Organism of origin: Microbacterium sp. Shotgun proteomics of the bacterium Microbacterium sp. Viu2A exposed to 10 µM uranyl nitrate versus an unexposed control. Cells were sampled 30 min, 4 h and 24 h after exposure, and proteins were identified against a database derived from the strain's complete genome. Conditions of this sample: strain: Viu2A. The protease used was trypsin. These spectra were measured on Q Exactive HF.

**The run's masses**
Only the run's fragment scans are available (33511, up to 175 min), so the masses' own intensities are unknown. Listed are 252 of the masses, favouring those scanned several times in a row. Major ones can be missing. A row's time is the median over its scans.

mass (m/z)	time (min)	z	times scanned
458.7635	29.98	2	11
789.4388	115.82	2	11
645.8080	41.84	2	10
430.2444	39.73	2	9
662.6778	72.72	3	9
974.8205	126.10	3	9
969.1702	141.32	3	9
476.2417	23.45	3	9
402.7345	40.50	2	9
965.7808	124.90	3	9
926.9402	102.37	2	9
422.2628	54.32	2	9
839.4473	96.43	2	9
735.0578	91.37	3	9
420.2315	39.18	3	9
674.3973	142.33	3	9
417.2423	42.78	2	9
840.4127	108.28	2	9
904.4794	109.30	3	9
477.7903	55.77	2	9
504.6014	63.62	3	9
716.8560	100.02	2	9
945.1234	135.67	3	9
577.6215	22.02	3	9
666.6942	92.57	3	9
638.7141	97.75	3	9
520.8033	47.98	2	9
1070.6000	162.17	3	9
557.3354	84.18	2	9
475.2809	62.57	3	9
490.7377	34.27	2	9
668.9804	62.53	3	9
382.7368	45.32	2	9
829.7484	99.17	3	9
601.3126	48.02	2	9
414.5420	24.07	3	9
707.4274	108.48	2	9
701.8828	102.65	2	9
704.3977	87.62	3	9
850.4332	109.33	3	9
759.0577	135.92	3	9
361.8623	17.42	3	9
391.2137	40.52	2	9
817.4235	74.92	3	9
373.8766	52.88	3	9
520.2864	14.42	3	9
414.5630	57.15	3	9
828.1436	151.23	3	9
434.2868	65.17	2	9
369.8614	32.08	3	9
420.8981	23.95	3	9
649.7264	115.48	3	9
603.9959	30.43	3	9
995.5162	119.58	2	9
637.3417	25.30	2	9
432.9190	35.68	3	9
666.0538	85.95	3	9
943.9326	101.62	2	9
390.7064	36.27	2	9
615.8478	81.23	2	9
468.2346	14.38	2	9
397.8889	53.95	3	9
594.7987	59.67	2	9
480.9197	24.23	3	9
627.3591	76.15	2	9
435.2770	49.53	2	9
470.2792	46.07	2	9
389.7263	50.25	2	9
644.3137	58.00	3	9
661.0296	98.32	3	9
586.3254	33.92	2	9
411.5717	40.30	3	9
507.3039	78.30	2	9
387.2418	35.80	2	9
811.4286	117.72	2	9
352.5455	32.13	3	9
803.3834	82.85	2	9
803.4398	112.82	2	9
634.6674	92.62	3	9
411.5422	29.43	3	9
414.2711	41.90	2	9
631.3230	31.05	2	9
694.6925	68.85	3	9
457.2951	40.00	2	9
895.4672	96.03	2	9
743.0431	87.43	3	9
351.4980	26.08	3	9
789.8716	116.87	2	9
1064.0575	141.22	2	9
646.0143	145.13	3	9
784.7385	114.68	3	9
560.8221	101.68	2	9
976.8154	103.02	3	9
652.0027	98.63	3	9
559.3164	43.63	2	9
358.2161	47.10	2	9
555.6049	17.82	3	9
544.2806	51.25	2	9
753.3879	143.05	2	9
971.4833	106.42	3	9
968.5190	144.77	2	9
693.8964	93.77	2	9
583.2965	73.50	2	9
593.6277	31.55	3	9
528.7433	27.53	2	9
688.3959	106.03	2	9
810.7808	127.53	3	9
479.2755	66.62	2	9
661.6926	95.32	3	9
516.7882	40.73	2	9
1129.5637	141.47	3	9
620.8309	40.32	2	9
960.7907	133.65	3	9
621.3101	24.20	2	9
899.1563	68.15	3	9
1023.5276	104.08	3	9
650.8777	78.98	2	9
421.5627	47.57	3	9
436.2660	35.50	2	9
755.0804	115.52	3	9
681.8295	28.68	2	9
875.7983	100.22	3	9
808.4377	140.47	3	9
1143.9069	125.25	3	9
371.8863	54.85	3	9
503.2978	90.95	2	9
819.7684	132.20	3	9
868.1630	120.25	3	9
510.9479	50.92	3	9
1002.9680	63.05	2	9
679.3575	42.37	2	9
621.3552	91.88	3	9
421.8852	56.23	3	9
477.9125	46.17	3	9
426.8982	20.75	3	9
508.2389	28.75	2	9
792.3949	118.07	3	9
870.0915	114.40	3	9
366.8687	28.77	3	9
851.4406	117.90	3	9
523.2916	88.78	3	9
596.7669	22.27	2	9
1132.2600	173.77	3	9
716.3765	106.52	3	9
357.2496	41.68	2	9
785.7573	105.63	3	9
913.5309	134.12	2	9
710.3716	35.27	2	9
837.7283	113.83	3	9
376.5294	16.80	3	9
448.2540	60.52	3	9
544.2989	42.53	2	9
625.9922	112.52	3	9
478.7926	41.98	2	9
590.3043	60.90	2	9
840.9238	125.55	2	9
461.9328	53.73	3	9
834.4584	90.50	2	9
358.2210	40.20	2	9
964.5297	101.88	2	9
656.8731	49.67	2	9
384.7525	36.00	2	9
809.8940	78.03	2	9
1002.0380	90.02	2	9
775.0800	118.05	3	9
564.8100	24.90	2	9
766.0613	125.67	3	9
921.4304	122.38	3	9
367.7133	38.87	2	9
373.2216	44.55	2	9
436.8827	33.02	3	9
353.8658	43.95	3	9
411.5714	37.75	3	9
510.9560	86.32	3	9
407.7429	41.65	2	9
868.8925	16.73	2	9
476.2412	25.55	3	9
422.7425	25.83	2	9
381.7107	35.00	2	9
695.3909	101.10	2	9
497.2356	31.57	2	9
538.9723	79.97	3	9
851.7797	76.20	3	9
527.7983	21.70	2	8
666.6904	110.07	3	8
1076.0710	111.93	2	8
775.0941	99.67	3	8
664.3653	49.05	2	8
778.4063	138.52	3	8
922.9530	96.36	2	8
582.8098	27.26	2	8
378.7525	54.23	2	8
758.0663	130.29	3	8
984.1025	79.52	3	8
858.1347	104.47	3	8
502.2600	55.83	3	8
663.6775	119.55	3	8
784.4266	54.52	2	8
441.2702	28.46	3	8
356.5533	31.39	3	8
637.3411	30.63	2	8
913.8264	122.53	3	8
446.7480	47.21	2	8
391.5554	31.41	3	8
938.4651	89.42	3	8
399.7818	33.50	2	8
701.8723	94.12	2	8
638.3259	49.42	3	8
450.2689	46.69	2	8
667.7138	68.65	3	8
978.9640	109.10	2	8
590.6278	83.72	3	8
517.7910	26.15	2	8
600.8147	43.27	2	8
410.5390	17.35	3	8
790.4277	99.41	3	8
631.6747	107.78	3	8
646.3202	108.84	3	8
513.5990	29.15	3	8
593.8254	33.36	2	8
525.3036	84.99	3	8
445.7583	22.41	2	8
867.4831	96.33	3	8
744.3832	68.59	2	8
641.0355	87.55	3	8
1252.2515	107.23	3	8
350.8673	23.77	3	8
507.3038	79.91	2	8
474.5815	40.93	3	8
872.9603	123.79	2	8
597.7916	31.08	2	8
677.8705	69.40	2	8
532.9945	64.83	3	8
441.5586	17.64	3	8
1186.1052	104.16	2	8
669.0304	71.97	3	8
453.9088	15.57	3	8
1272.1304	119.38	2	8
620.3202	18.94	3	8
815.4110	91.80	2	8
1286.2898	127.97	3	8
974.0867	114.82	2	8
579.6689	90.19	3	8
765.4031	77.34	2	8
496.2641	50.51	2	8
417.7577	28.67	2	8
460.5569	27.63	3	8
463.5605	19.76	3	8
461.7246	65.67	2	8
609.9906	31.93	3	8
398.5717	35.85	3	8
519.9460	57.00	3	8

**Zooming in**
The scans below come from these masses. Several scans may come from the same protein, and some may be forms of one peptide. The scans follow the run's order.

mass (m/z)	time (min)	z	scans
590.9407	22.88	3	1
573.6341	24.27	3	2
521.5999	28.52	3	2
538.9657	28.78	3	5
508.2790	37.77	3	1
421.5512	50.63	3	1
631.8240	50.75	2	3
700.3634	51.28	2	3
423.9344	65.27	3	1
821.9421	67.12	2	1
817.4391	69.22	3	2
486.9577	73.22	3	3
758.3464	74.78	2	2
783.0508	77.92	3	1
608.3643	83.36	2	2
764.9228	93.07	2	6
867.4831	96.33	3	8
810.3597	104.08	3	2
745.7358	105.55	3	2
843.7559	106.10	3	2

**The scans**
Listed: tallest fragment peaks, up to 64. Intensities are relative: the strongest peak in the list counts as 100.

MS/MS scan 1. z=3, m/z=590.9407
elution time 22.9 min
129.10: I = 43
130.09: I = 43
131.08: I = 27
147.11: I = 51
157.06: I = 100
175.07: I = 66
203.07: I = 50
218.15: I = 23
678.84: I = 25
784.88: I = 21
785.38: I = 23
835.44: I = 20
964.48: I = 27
Best candidate: SDPDARPC(cam)PERDLDK
Confidence in the match: 0.60
Alternatives: something unlisted (0.40)
Protein: ABC transporter substrate-binding protein (NMQ05_16545, A0ACD4B5D9, Microbacterium maritypicum), if the peptide is right
Annotated peaks:
129.10: I = 43 <y(1)-18>
130.09: I = 43 <y(1)-17>
131.08: I = 27 <n/a>
147.11: I = 51 <y(1)>
157.06: I = 100 <n/a>
175.07: I = 66 <a(2)>
203.07: I = 50 <b(2)>
218.15: I = 23 <n/a>
678.84: I = 25 <y(11)^2>
784.88: I = 21 <y(13)^2>
785.38: I = 23 <y(13)^2 iso1>
835.44: I = 20 <n/a>
964.48: I = 27 <n/a>

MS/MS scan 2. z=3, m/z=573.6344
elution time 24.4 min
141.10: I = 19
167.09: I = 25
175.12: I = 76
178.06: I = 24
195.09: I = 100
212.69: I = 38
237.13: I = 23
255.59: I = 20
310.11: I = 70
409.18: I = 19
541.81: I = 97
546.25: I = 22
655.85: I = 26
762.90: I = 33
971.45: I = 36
Best candidate: GHDVHVVAPNQAYRR
Confidence in the match: 0.90
Protein: D-inositol 3-phosphate glycosyltransferase (F6W70_00955, A0AAD3X2S0, Microbacterium maritypicum)
Annotated peaks:
141.10: I = 19 <n/a>
167.09: I = 25 <a(2)>
175.12: I = 76 <y(1)>
178.06: I = 24 <n/a>
195.09: I = 100 <b(2)>
212.69: I = 38 <n/a>
237.13: I = 23 <n/a>
255.59: I = 20 <n/a>
310.11: I = 70 <b(3)>
409.18: I = 19 <b(4)>
541.81: I = 97 <n/a>
546.25: I = 22 <n/a>
655.85: I = 26 <y(11)^2>
762.90: I = 33 <y(13)^2>
971.45: I = 36 <n/a>

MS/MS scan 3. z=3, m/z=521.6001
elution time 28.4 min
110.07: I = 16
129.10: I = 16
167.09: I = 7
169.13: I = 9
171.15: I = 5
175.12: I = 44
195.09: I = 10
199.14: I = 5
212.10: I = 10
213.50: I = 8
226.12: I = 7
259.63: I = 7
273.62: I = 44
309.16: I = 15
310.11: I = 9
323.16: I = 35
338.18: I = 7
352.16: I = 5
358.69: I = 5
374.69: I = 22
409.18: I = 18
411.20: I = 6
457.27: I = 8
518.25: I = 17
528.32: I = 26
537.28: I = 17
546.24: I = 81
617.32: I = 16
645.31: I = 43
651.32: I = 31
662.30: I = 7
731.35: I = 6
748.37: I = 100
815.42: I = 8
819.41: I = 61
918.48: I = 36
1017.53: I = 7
Compared with scan 2, the neutral mass is about 156.10 Da lighter. The peaks in common include scan 2's b(2), b(3), b(4) and y(1).
Best candidate: GHDVHVVAPNQAYR
Confidence in the match: 0.99
Protein: D-inositol 3-phosphate glycosyltransferase (F6W70_00955, A0AAD3X2S0, Microbacterium maritypicum)
Annotated peaks:
110.07: I = 16 <imm(H)>
129.10: I = 16 <n/a>
167.09: I = 7 <a(2)>
169.13: I = 9 <n/a>
171.15: I = 5 <int VV-28>
175.12: I = 44 <y(1)>
195.09: I = 10 <b(2)>
199.14: I = 5 <int VV>
212.10: I = 10 <int PN>
213.50: I = 8 <n/a>
226.12: I = 7 <n/a>
259.63: I = 7 <n/a>
273.62: I = 44 <b(5)^2>
309.16: I = 15 <n/a>
310.11: I = 9 <b(3)>
323.16: I = 35 <b(6)^2>
338.18: I = 7 <y(2)>
352.16: I = 5 <int HDV>
358.69: I = 5 <n/a>
374.69: I = 22 <y(6)^2>
409.18: I = 18 <b(4)>
411.20: I = 6 <int APNQ>
457.27: I = 8 <n/a>
518.25: I = 17 <a(5)>
528.32: I = 26 <n/a>
537.28: I = 17 <y(4)>
546.24: I = 81 <b(5)>
617.32: I = 16 <a(6)>
645.31: I = 43 <b(6)>
651.32: I = 31 <y(5)>
662.30: I = 7 <n/a>
731.35: I = 6 <y(6)-17>
748.37: I = 100 <y(6)>
815.42: I = 8 <b(8)>
819.41: I = 61 <y(7)>
918.48: I = 36 <y(8)>
1017.53: I = 7 <n/a>

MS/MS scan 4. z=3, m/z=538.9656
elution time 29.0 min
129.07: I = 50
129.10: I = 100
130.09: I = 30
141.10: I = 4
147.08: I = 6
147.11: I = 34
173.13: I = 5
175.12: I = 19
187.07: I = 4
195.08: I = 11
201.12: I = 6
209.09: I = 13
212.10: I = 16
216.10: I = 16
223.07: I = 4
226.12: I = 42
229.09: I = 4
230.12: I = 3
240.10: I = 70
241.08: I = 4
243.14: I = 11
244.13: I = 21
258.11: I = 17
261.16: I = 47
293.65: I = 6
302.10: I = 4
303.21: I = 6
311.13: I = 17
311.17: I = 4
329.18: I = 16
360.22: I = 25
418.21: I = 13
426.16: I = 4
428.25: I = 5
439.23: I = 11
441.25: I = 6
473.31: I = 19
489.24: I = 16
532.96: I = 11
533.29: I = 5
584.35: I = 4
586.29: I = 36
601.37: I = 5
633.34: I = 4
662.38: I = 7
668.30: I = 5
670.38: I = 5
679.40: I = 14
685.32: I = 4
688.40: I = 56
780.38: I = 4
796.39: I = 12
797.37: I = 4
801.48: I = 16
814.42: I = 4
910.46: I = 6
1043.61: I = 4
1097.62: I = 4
Best candidate: EQADKNKLSQIVNK
Confidence in the match: 0.99
Protein: DNA-directed RNA polymerase subunit beta' (rpoC, A0A4Y4B5L0, Microbacterium maritypicum)
Annotated peaks:
129.07: I = 50 <n/a>
129.10: I = 100 <y(1)-18>
130.09: I = 30 <y(1)-17>
141.10: I = 4 <n/a>
147.08: I = 6 <n/a>
147.11: I = 34 <y(1)>
173.13: I = 5 <int LS-28>
175.12: I = 19 <n/a>
187.07: I = 4 <int AD>
195.08: I = 11 <n/a>
201.12: I = 6 <int LS>
209.09: I = 13 <n/a>
212.10: I = 16 <n/a>
216.10: I = 16 <int SQ>
223.07: I = 4 <n/a>
226.12: I = 42 <n/a>
229.09: I = 4 <n/a>
230.12: I = 3 <n/a>
240.10: I = 70 <b(2)-18>
241.08: I = 4 <b(2)-17>
243.14: I = 11 <y(2)-18>
244.13: I = 21 <y(2)-17>
258.11: I = 17 <b(2)>
261.16: I = 47 <y(2)>
293.65: I = 6 <n/a>
302.10: I = 4 <n/a>
303.21: I = 6 <n/a>
311.13: I = 17 <b(3)-18>
311.17: I = 4 <int LSQ-18>
329.18: I = 16 <int LSQ>
360.22: I = 25 <y(3)>
418.21: I = 13 <n/a>
426.16: I = 4 <b(4)-18>
428.25: I = 5 <n/a>
439.23: I = 11 <n/a>
441.25: I = 6 <n/a>
473.31: I = 19 <y(4)>
489.24: I = 16 <n/a>
532.96: I = 11 <precursor-18^3>
533.29: I = 5 <precursor-17^3>
584.35: I = 4 <y(5)-17>
586.29: I = 36 <n/a>
601.37: I = 5 <y(5)>
633.34: I = 4 <n/a>
662.38: I = 7 <n/a>
668.30: I = 5 <b(6)-18>
670.38: I = 5 <y(6)-18>
679.40: I = 14 <n/a>
685.32: I = 4 <n/a>
688.40: I = 56 <y(6)>
780.38: I = 4 <n/a>
796.39: I = 12 <b(7)-18>
797.37: I = 4 <b(7)-17>
801.48: I = 16 <y(7)>
814.42: I = 4 <n/a>
910.46: I = 6 <b(8)-17>
1043.61: I = 4 <y(9)>
1097.62: I = 4 <n/a>

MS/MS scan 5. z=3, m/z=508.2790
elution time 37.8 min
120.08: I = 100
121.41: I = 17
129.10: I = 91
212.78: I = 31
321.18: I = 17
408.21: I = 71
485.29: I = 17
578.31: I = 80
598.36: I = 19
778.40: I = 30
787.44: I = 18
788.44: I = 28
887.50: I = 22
Best candidate: ARKELFAEGISSSK
Confidence in the match: 0.90
Protein: GMP reductase (guaB1, A0AAD3ZZP7, Microbacterium maritypicum)
Annotated peaks:
120.08: I = 100 <imm(F)>
121.41: I = 17 <n/a>
129.10: I = 91 <y(1)-18>
212.78: I = 31 <n/a>
321.18: I = 17 <y(3)>
408.21: I = 71 <y(4)>
485.29: I = 17 <b(4)>
578.31: I = 80 <y(6)>
598.36: I = 19 <b(5)>
778.40: I = 30 <y(8)>
787.44: I = 18 <n/a>
788.44: I = 28 <n/a>
887.50: I = 22 <n/a>

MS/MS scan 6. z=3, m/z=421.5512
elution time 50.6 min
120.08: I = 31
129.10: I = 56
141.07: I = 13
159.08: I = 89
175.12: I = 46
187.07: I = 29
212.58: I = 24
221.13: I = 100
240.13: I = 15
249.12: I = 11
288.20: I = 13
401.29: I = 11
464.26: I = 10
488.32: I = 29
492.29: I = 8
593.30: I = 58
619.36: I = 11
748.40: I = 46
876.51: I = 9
Best candidate: DAAEKEMSLIR
Confidence in the match: 0.99
Protein: DNA-directed RNA polymerase subunit beta' (rpoC, A0A4Y4B5L0, Microbacterium maritypicum)
Annotated peaks:
120.08: I = 31 <n/a>
129.10: I = 56 <n/a>
141.07: I = 13 <n/a>
159.08: I = 89 <a(2)>
175.12: I = 46 <y(1)>
187.07: I = 29 <b(2)>
212.58: I = 24 <n/a>
221.13: I = 100 <n/a>
240.13: I = 15 <n/a>
249.12: I = 11 <b(5)-18^2>
288.20: I = 13 <y(2)>
401.29: I = 11 <y(3)>
464.26: I = 10 <n/a>
488.32: I = 29 <y(4)>
492.29: I = 8 <n/a>
593.30: I = 58 <n/a>
619.36: I = 11 <y(5)>
748.40: I = 46 <y(6)>
876.51: I = 9 <y(7)>

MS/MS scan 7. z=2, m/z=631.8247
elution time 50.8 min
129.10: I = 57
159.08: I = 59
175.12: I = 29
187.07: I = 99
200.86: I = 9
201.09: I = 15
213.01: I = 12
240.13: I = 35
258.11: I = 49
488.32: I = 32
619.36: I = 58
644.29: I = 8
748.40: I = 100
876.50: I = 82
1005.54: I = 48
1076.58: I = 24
Same neutral mass as scan 6, in a different charge state and at about the same time. Recurring here: scan 6's b(2), y(1), y(4), y(5), y(6) and y(7).
Best candidate: DAAEKEMSLIR
Confidence in the match: 0.99
Protein: DNA-directed RNA polymerase subunit beta' (rpoC, A0A4Y4B5L0, Microbacterium maritypicum)
Annotated peaks:
129.10: I = 57 <n/a>
159.08: I = 59 <a(2)>
175.12: I = 29 <y(1)>
187.07: I = 99 <b(2)>
200.86: I = 9 <n/a>
201.09: I = 15 <int AE>
213.01: I = 12 <n/a>
240.13: I = 35 <n/a>
258.11: I = 49 <b(3)>
488.32: I = 32 <y(4)>
619.36: I = 58 <y(5)>
644.29: I = 8 <b(6)>
748.40: I = 100 <y(6)>
876.50: I = 82 <y(7)>
1005.54: I = 48 <y(8)>
1076.58: I = 24 <y(9)>

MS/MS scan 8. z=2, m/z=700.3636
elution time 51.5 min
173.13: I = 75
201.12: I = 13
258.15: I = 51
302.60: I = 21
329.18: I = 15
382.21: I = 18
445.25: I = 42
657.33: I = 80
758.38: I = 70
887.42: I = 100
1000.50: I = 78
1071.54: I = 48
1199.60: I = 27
Best candidate: SIGAALETPDAQAR
Confidence in the match: 0.99
Protein: Enoyl-CoA hydratase/isomerase family protein (PWF71_04075, A0AAJ6AQ29, Microbacterium maritypicum)
Annotated peaks:
173.13: I = 75 <a(2)>
201.12: I = 13 <b(2)>
258.15: I = 51 <b(3)>
302.60: I = 21 <n/a>
329.18: I = 15 <b(4)>
382.21: I = 18 <b(5)-18>
445.25: I = 42 <y(4)>
657.33: I = 80 <y(6)>
758.38: I = 70 <y(7)>
887.42: I = 100 <y(8)>
1000.50: I = 78 <y(9)>
1071.54: I = 48 <y(10)>
1199.60: I = 27 <y(12)>

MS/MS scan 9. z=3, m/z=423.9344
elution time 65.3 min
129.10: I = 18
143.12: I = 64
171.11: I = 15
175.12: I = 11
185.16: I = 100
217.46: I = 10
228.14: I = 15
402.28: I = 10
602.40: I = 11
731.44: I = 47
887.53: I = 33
Best candidate: LVGLGVESIKVR
Confidence in the match: 0.90
Protein: DNA-directed RNA polymerase subunit beta' (rpoC, A0A4Y4B5L0, Microbacterium maritypicum)
Annotated peaks:
129.10: I = 18 <n/a>
143.12: I = 64 <int GL-28>
171.11: I = 15 <int GL>
175.12: I = 11 <y(1)>
185.16: I = 100 <a(2)>
217.46: I = 10 <n/a>
228.14: I = 15 <int GLG>
402.28: I = 10 <y(3)>
602.40: I = 11 <y(5)>
731.44: I = 47 <y(6)>
887.53: I = 33 <y(8)>

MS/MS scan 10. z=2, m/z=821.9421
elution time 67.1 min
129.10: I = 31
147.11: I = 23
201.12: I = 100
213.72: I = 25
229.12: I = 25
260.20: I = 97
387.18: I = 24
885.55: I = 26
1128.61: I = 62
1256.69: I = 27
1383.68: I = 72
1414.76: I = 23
Best candidate: DLGTQENNIRLELK
Confidence in the match: 0.90
Protein: DNA-directed RNA polymerase subunit beta' (rpoC, A0A4Y4B5L0, Microbacterium maritypicum)
Annotated peaks:
129.10: I = 31 <y(1)-18>
147.11: I = 23 <y(1)>
201.12: I = 100 <a(2)>
213.72: I = 25 <n/a>
229.12: I = 25 <b(2)>
260.20: I = 97 <y(2)>
387.18: I = 24 <b(4)>
885.55: I = 26 <y(7)>
1128.61: I = 62 <n/a>
1256.69: I = 27 <y(10)>
1383.68: I = 72 <b(12)>
1414.76: I = 23 <y(12)>

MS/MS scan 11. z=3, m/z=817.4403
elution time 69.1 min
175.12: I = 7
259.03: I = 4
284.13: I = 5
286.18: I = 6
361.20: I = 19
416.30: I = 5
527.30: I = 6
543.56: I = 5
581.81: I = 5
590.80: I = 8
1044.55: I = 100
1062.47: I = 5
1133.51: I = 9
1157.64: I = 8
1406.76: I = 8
Best candidate: KVTVVDHADTNLLPGEMVDLKR
Confidence in the match: 0.60
Alternatives: something unlisted (0.40)
Protein: DNA-directed RNA polymerase subunit beta' (rpoC, A0A4Y4B5L0, Microbacterium maritypicum), if the peptide is right
Annotated peaks:
175.12: I = 7 <y(1)>
259.03: I = 4 <n/a>
284.13: I = 5 <int PGE>
286.18: I = 6 <n/a>
361.20: I = 19 <n/a>
416.30: I = 5 <y(3)>
527.30: I = 6 <n/a>
543.56: I = 5 <n/a>
581.81: I = 5 <n/a>
590.80: I = 8 <b(11)^2>
1044.55: I = 100 <y(9)>
1062.47: I = 5 <n/a>
1133.51: I = 9 <n/a>
1157.64: I = 8 <y(10)>
1406.76: I = 8 <b(13)>

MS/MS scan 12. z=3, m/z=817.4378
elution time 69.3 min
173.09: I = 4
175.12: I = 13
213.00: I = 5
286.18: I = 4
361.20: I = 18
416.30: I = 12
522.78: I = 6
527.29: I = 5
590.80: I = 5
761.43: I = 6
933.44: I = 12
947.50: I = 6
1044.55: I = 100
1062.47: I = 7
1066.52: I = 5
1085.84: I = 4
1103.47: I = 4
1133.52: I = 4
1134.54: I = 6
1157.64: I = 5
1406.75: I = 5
Best candidate: KVTVVDHADTNLLPGEMVDLKR
Confidence in the match: 0.90
Protein: DNA-directed RNA polymerase subunit beta' (rpoC, A0A4Y4B5L0, Microbacterium maritypicum)
Annotated peaks:
173.09: I = 4 <n/a>
175.12: I = 13 <y(1)>
213.00: I = 5 <n/a>
286.18: I = 4 <n/a>
361.20: I = 18 <n/a>
416.30: I = 12 <y(3)>
522.78: I = 6 <y(9)^2>
527.29: I = 5 <n/a>
590.80: I = 5 <b(11)^2>
761.43: I = 6 <y(6)>
933.44: I = 12 <n/a>
947.50: I = 6 <y(8)>
1044.55: I = 100 <y(9)>
1062.47: I = 7 <n/a>
1066.52: I = 5 <n/a>
1085.84: I = 4 <n/a>
1103.47: I = 4 <n/a>
1133.52: I = 4 <n/a>
1134.54: I = 6 <n/a>
1157.64: I = 5 <y(10)>
1406.75: I = 5 <b(13)>

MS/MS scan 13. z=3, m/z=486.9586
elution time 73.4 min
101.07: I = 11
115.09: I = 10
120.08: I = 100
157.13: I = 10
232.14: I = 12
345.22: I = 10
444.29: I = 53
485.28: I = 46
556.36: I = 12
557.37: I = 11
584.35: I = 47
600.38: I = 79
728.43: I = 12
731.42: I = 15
Best candidate: SRIQVFQGVVIGR
Confidence in the match: 0.99
Protein: Large ribosomal subunit protein bL19 (rplS, A0A4Y4B2M0, Microbacterium maritypicum)
Annotated peaks:
101.07: I = 11 <imm(Q)>
115.09: I = 10 <n/a>
120.08: I = 100 <imm(F)>
157.13: I = 10 <n/a>
232.14: I = 12 <y(2)>
345.22: I = 10 <y(3)>
444.29: I = 53 <y(4)>
485.28: I = 46 <b(4)>
556.36: I = 12 <a(5)>
557.37: I = 11 <n/a>
584.35: I = 47 <b(5)>
600.38: I = 79 <y(6)>
728.43: I = 12 <y(7)>
731.42: I = 15 <b(6)>

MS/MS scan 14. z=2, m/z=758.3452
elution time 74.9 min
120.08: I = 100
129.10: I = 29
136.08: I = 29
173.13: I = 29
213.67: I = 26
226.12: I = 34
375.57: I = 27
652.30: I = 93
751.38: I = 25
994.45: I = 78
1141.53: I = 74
Best candidate: VSGMFDQVAAGYDR
Confidence in the match: 0.90
Protein: Demethylmenaquinone methyltransferase (menG, A0AAD3X311, Microbacterium maritypicum)
Annotated peaks:
120.08: I = 100 <imm(F)>
129.10: I = 29 <n/a>
136.08: I = 29 <imm(Y)>
173.13: I = 29 <n/a>
213.67: I = 26 <n/a>
226.12: I = 34 <b(3)-18>
375.57: I = 27 <n/a>
652.30: I = 93 <y(6)>
751.38: I = 25 <y(7)>
994.45: I = 78 <y(9)>
1141.53: I = 74 <y(10)>

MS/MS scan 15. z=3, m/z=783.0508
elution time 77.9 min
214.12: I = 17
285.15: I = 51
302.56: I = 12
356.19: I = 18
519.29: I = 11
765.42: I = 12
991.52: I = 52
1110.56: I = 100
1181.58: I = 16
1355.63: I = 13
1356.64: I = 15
Best candidate: FGSQTASRDYLEPEFVTATAR at M+1
Confidence in the match: 0.60
Alternatives: something unlisted (0.40)
Protein: Response regulatory domain-containing protein (MLI01_23890, A0A4Y4BAY7, Microbacterium maritypicum), if the peptide is right
Annotated peaks:
214.12: I = 17 <n/a>
285.15: I = 51 <n/a>
302.56: I = 12 <n/a>
356.19: I = 18 <n/a>
519.29: I = 11 <y(5)>
765.42: I = 12 <y(7)>
991.52: I = 52 <y(9)>
1110.56: I = 100 <n/a>
1181.58: I = 16 <n/a>
1355.63: I = 13 <b(12)>
1356.64: I = 15 <b(12) iso1>

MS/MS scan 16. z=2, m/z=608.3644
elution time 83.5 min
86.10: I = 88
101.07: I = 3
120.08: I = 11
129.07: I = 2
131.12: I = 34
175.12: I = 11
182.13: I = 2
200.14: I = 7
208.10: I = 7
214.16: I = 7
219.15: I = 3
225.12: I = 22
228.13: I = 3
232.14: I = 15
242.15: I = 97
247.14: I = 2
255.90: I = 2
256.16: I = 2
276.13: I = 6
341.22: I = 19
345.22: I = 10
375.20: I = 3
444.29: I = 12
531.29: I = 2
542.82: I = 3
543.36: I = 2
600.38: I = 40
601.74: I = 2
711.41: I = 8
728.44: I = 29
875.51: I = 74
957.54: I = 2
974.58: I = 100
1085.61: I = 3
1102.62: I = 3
Against scan 13, the neutral mass is about 243.14 Da lighter. Recurring here: that scan's y(2), y(3), y(4), y(6) and y(7). Moved by the same mass: that scan's b(4) to 242.15 (b(2) here), b(5) to 341.22 (b(3) here).
Best candidate: IQVFQGVVIGR
Confidence in the match: 0.99
Protein: Large ribosomal subunit protein bL19 (rplS, A0A4Y4B2M0, Microbacterium maritypicum)
Annotated peaks:
86.10: I = 88 <imm(L/I)>
101.07: I = 3 <imm(Q)>
120.08: I = 11 <imm(F)>
129.07: I = 2 <n/a>
131.12: I = 34 <n/a>
175.12: I = 11 <y(1)>
182.13: I = 2 <n/a>
200.14: I = 7 <int QV-28>
208.10: I = 7 <n/a>
214.16: I = 7 <a(2)>
219.15: I = 3 <int VF-28>
225.12: I = 22 <b(2)-17>
228.13: I = 3 <int QV>
232.14: I = 15 <y(2)>
242.15: I = 97 <b(2)>
247.14: I = 2 <int VF>
255.90: I = 2 <n/a>
256.16: I = 2 <int GVV>
276.13: I = 6 <int FQ>
341.22: I = 19 <b(3)>
345.22: I = 10 <y(3)>
375.20: I = 3 <int QVF>
444.29: I = 12 <y(4)>
531.29: I = 2 <n/a>
542.82: I = 3 <n/a>
543.36: I = 2 <y(5)>
600.38: I = 40 <y(6)>
601.74: I = 2 <n/a>
711.41: I = 8 <y(7)-17>
728.44: I = 29 <y(7)>
875.51: I = 74 <y(8)>
957.54: I = 2 <n/a>
974.58: I = 100 <y(9)>
1085.61: I = 3 <y(10)-17>
1102.62: I = 3 <n/a>

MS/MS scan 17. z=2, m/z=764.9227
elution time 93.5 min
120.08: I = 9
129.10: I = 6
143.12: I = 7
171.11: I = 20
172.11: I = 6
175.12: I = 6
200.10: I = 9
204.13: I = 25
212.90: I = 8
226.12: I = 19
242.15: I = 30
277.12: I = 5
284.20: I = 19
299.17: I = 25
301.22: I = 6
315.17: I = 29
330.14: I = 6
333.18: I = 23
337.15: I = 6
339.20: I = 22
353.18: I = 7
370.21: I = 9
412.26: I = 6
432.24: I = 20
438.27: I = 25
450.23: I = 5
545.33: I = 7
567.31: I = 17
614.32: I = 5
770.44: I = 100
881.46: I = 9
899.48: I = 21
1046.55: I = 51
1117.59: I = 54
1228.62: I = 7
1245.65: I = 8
Best candidate: LGIQAFEPQLVEGK
Confidence in the match: 0.99
Protein: DNA-directed RNA polymerase subunit beta' (rpoC, A0A4Y4B5L0, Microbacterium maritypicum)
Annotated peaks:
120.08: I = 9 <imm(F)>
129.10: I = 6 <y(1)-18>
143.12: I = 7 <a(2)>
171.11: I = 20 <b(2)>
172.11: I = 6 <int QA-28>
175.12: I = 6 <n/a>
200.10: I = 9 <int QA>
204.13: I = 25 <y(2)>
212.90: I = 8 <n/a>
226.12: I = 19 <int PQ>
242.15: I = 30 <int IQ>
277.12: I = 5 <int FE>
284.20: I = 19 <b(3)>
299.17: I = 25 <int GIQ>
301.22: I = 6 <n/a>
315.17: I = 29 <y(3)-18>
330.14: I = 6 <n/a>
333.18: I = 23 <y(3)>
337.15: I = 6 <n/a>
339.20: I = 22 <int PQL>
353.18: I = 7 <n/a>
370.21: I = 9 <int GIQA>
412.26: I = 6 <b(4)>
432.24: I = 20 <y(4)>
438.27: I = 25 <int PQLV>
450.23: I = 5 <n/a>
545.33: I = 7 <y(5)>
567.31: I = 17 <int PQLVE>
614.32: I = 5 <y(11)-18^2>
770.44: I = 100 <y(7)>
881.46: I = 9 <n/a>
899.48: I = 21 <y(8)>
1046.55: I = 51 <y(9)>
1117.59: I = 54 <y(10)>
1228.62: I = 7 <y(11)-17>
1245.65: I = 8 <y(11)>

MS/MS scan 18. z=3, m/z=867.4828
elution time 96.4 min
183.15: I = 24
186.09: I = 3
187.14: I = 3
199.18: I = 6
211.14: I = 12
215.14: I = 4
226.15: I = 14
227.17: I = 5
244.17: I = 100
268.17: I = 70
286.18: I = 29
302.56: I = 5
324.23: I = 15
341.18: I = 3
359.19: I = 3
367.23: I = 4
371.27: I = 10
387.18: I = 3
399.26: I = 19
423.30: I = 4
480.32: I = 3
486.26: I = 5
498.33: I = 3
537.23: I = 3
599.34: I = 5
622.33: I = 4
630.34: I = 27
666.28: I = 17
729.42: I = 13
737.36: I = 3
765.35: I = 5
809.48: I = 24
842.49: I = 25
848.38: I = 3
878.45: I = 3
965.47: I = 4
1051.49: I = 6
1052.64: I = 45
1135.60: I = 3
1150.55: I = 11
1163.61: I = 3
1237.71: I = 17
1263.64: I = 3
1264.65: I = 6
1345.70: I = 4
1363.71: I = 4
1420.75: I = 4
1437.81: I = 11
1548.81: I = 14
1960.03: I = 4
Best candidate: ATLLVEDGQHVTVGQPILVGTLDPK
Confidence in the match: 0.99
Protein: DNA-directed RNA polymerase subunit beta' (rpoC, A0A4Y4B5L0, Microbacterium maritypicum)
Annotated peaks:
183.15: I = 24 <int PI-28>
186.09: I = 3 <int GQ>
187.14: I = 3 <int TL-28>
199.18: I = 6 <int LL-28>
211.14: I = 12 <int PI>
215.14: I = 4 <int TL>
226.15: I = 14 <y(2)-18>
227.17: I = 5 <int LL>
244.17: I = 100 <y(2)>
268.17: I = 70 <b(3)-18>
286.18: I = 29 <b(3)>
302.56: I = 5 <n/a>
324.23: I = 15 <int PIL>
341.18: I = 3 <y(3)-18>
359.19: I = 3 <y(3)>
367.23: I = 4 <n/a>
371.27: I = 10 <a(4)>
387.18: I = 3 <int GTLD>
399.26: I = 19 <b(4)>
423.30: I = 4 <int PILV>
480.32: I = 3 <b(5)-18>
486.26: I = 5 <n/a>
498.33: I = 3 <b(5)>
537.23: I = 3 <n/a>
599.34: I = 5 <n/a>
622.33: I = 4 <n/a>
630.34: I = 27 <y(6)>
666.28: I = 17 <n/a>
729.42: I = 13 <y(7)>
737.36: I = 3 <n/a>
765.35: I = 5 <n/a>
809.48: I = 24 <n/a>
842.49: I = 25 <y(8)>
848.38: I = 3 <n/a>
878.45: I = 3 <n/a>
965.47: I = 4 <n/a>
1051.49: I = 6 <n/a>
1052.64: I = 45 <y(10)>
1135.60: I = 3 <n/a>
1150.55: I = 11 <n/a>
1163.61: I = 3 <b(11)>
1237.71: I = 17 <y(12)>
1263.64: I = 3 <n/a>
1264.65: I = 6 <b(12)>
1345.70: I = 4 <b(13)-18>
1363.71: I = 4 <b(13)>
1420.75: I = 4 <b(14)>
1437.81: I = 11 <y(14)>
1548.81: I = 14 <b(15)>
1960.03: I = 4 <n/a>

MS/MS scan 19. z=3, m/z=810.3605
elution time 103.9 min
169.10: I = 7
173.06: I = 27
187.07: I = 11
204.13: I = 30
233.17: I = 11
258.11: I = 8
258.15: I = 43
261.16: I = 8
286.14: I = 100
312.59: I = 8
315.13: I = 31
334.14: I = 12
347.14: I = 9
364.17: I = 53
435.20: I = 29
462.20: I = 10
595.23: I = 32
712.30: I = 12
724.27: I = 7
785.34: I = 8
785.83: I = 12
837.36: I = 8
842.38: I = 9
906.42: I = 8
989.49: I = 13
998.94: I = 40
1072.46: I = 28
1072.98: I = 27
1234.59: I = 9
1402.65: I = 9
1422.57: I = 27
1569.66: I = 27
Best candidate: DGLFGEQIFGPSRDWEC(cam)AC(cam)GK
Confidence in the match: 0.99
Protein: DNA-directed RNA polymerase subunit beta' (rpoC, A0A4Y4B5L0, Microbacterium maritypicum)
Annotated peaks:
169.10: I = 7 <n/a>
173.06: I = 27 <b(2)>
187.07: I = 11 <int GE>
204.13: I = 30 <y(2)>
233.17: I = 11 <int LF-28>
258.11: I = 8 <n/a>
258.15: I = 43 <a(3)>
261.16: I = 8 <int LF>
286.14: I = 100 <b(3)>
312.59: I = 8 <n/a>
315.13: I = 31 <int GEQ>
334.14: I = 12 <int FGE>
347.14: I = 9 <y(3)-17>
364.17: I = 53 <y(3)>
435.20: I = 29 <y(4)>
462.20: I = 10 <int FGEQ>
595.23: I = 32 <y(5)>
712.30: I = 12 <n/a>
724.27: I = 7 <y(6)>
785.34: I = 8 <y(13)^2>
785.83: I = 12 <n/a>
837.36: I = 8 <n/a>
842.38: I = 9 <n/a>
906.42: I = 8 <n/a>
989.49: I = 13 <b(9)-18>
998.94: I = 40 <y(17)^2>
1072.46: I = 28 <y(18)^2>
1072.98: I = 27 <n/a>
1234.59: I = 9 <n/a>
1402.65: I = 9 <n/a>
1422.57: I = 27 <y(12)>
1569.66: I = 27 <y(13)>

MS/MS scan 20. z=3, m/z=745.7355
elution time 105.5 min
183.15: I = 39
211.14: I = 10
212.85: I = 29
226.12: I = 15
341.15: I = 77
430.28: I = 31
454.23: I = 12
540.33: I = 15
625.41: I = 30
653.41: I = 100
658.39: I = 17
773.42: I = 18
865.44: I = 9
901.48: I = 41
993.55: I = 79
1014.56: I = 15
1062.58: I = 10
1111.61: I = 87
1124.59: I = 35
Best candidate: RGGLGVLPQDMPLQDLDAAIR
Confidence in the match: 0.90
Protein: GMP reductase (guaB1, A0AAD3ZZP7, Microbacterium maritypicum)
Annotated peaks:
183.15: I = 39 <int LP-28>
211.14: I = 10 <int LP>
212.85: I = 29 <n/a>
226.12: I = 15 <int PQ>
341.15: I = 77 <int PQD>
430.28: I = 31 <y(4)>
454.23: I = 12 <int LPQD>
540.33: I = 15 <b(6)>
625.41: I = 30 <a(7)>
653.41: I = 100 <b(7)>
658.39: I = 17 <y(6)>
773.42: I = 18 <y(7)>
865.44: I = 9 <n/a>
901.48: I = 41 <y(8)>
993.55: I = 79 <b(10)>
1014.56: I = 15 <y(9)>
1062.58: I = 10 <n/a>
1111.61: I = 87 <y(10)>
1124.59: I = 35 <b(11)>

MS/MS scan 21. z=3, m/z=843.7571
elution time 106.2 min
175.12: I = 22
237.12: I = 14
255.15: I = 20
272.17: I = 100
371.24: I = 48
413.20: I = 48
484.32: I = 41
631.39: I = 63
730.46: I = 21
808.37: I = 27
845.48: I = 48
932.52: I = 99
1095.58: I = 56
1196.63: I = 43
Best candidate: MKFSGEQPTVDLTYSDVFLVPR
Confidence in the match: 0.90
Protein: GMP reductase (guaB1, A0AAD3ZZP7, Microbacterium maritypicum)
Annotated peaks:
175.12: I = 22 <y(1)>
237.12: I = 14 <n/a>
255.15: I = 20 <y(2)-17>
272.17: I = 100 <y(2)>
371.24: I = 48 <y(3)>
413.20: I = 48 <int PTVD>
484.32: I = 41 <y(4)>
631.39: I = 63 <y(5)>
730.46: I = 21 <y(6)>
808.37: I = 27 <b(7)>
845.48: I = 48 <y(7)>
932.52: I = 99 <y(8)>
1095.58: I = 56 <y(9)>
1196.63: I = 43 <y(10)>

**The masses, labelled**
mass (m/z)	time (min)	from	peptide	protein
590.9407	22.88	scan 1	SDPDARPC(cam)PERDLDK (uncertain)	ABC transporter substrate-binding protein (A0ACD4B5D9), if the peptide is right
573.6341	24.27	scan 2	GHDVHVVAPNQAYRR	D-inositol 3-phosphate glycosyltransferase (A0AAD3X2S0)
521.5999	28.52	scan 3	GHDVHVVAPNQAYR	D-inositol 3-phosphate glycosyltransferase (A0AAD3X2S0)
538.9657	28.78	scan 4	EQADKNKLSQIVNK	rpoC
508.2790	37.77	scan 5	ARKELFAEGISSSK	guaB1
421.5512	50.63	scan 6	DAAEKEMSLIR	rpoC
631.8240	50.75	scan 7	DAAEKEMSLIR	rpoC
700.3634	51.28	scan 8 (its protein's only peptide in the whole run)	SIGAALETPDAQAR	Enoyl-CoA hydratase/isomerase family protein (A0AAJ6AQ29) (rests on one peptide)
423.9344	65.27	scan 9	LVGLGVESIKVR	rpoC
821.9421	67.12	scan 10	DLGTQENNIRLELK	rpoC
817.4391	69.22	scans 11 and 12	KVTVVDHADTNLLPGEMVDLKR	rpoC
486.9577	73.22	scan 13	SRIQVFQGVVIGR	rplS
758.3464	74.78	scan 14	VSGMFDQVAAGYDR	menG
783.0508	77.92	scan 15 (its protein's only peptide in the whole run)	FGSQTASRDYLEPEFVTATAR at M+1 (uncertain)	Response regulatory domain-containing protein (A0A4Y4BAY7), if the peptide is right (rests on one peptide)
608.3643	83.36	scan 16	IQVFQGVVIGR	rplS
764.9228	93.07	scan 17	LGIQAFEPQLVEGK	rpoC
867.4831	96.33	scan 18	ATLLVEDGQHVTVGQPILVGTLDPK	rpoC
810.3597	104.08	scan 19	DGLFGEQIFGPSRDWEC(cam)AC(cam)GK	rpoC
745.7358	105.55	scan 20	RGGLGVLPQDMPLQDLDAAIR	guaB1
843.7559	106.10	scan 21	MKFSGEQPTVDLTYSDVFLVPR	guaB1

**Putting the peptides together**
- Scans 2 and 3: 2 peptides of D-inositol 3-phosphate glycosyltransferase (F6W70_00955, A0AAD3X2S0, Microbacterium maritypicum). These scans cover residues 56-70 of its 410 residues.
- Scans 4, 6, 7, 9, 10, 12, 17, 18 and 19: 8 peptides of DNA-directed RNA polymerase subunit beta' (rpoC, A0A4Y4B5L0, Microbacterium maritypicum). These scans cover residues 44-64, 147-160, 199-209, 507-520, 669-682, 935-946, 1068-1092 and 1137-1158 of its 1291 residues. Scan 11 may belong here too.
- Scans 5, 20 and 21: 3 peptides of GMP reductase (guaB1, A0AAD3ZZP7, Microbacterium maritypicum). These scans cover residues 1-22, 66-86 and 411-424 of its 484 residues.
- Scans 13 and 16: 2 peptides of Large ribosomal subunit protein bL19 (rplS, A0A4Y4B2M0, Microbacterium maritypicum). These scans cover residues 43-55 of its 121 residues.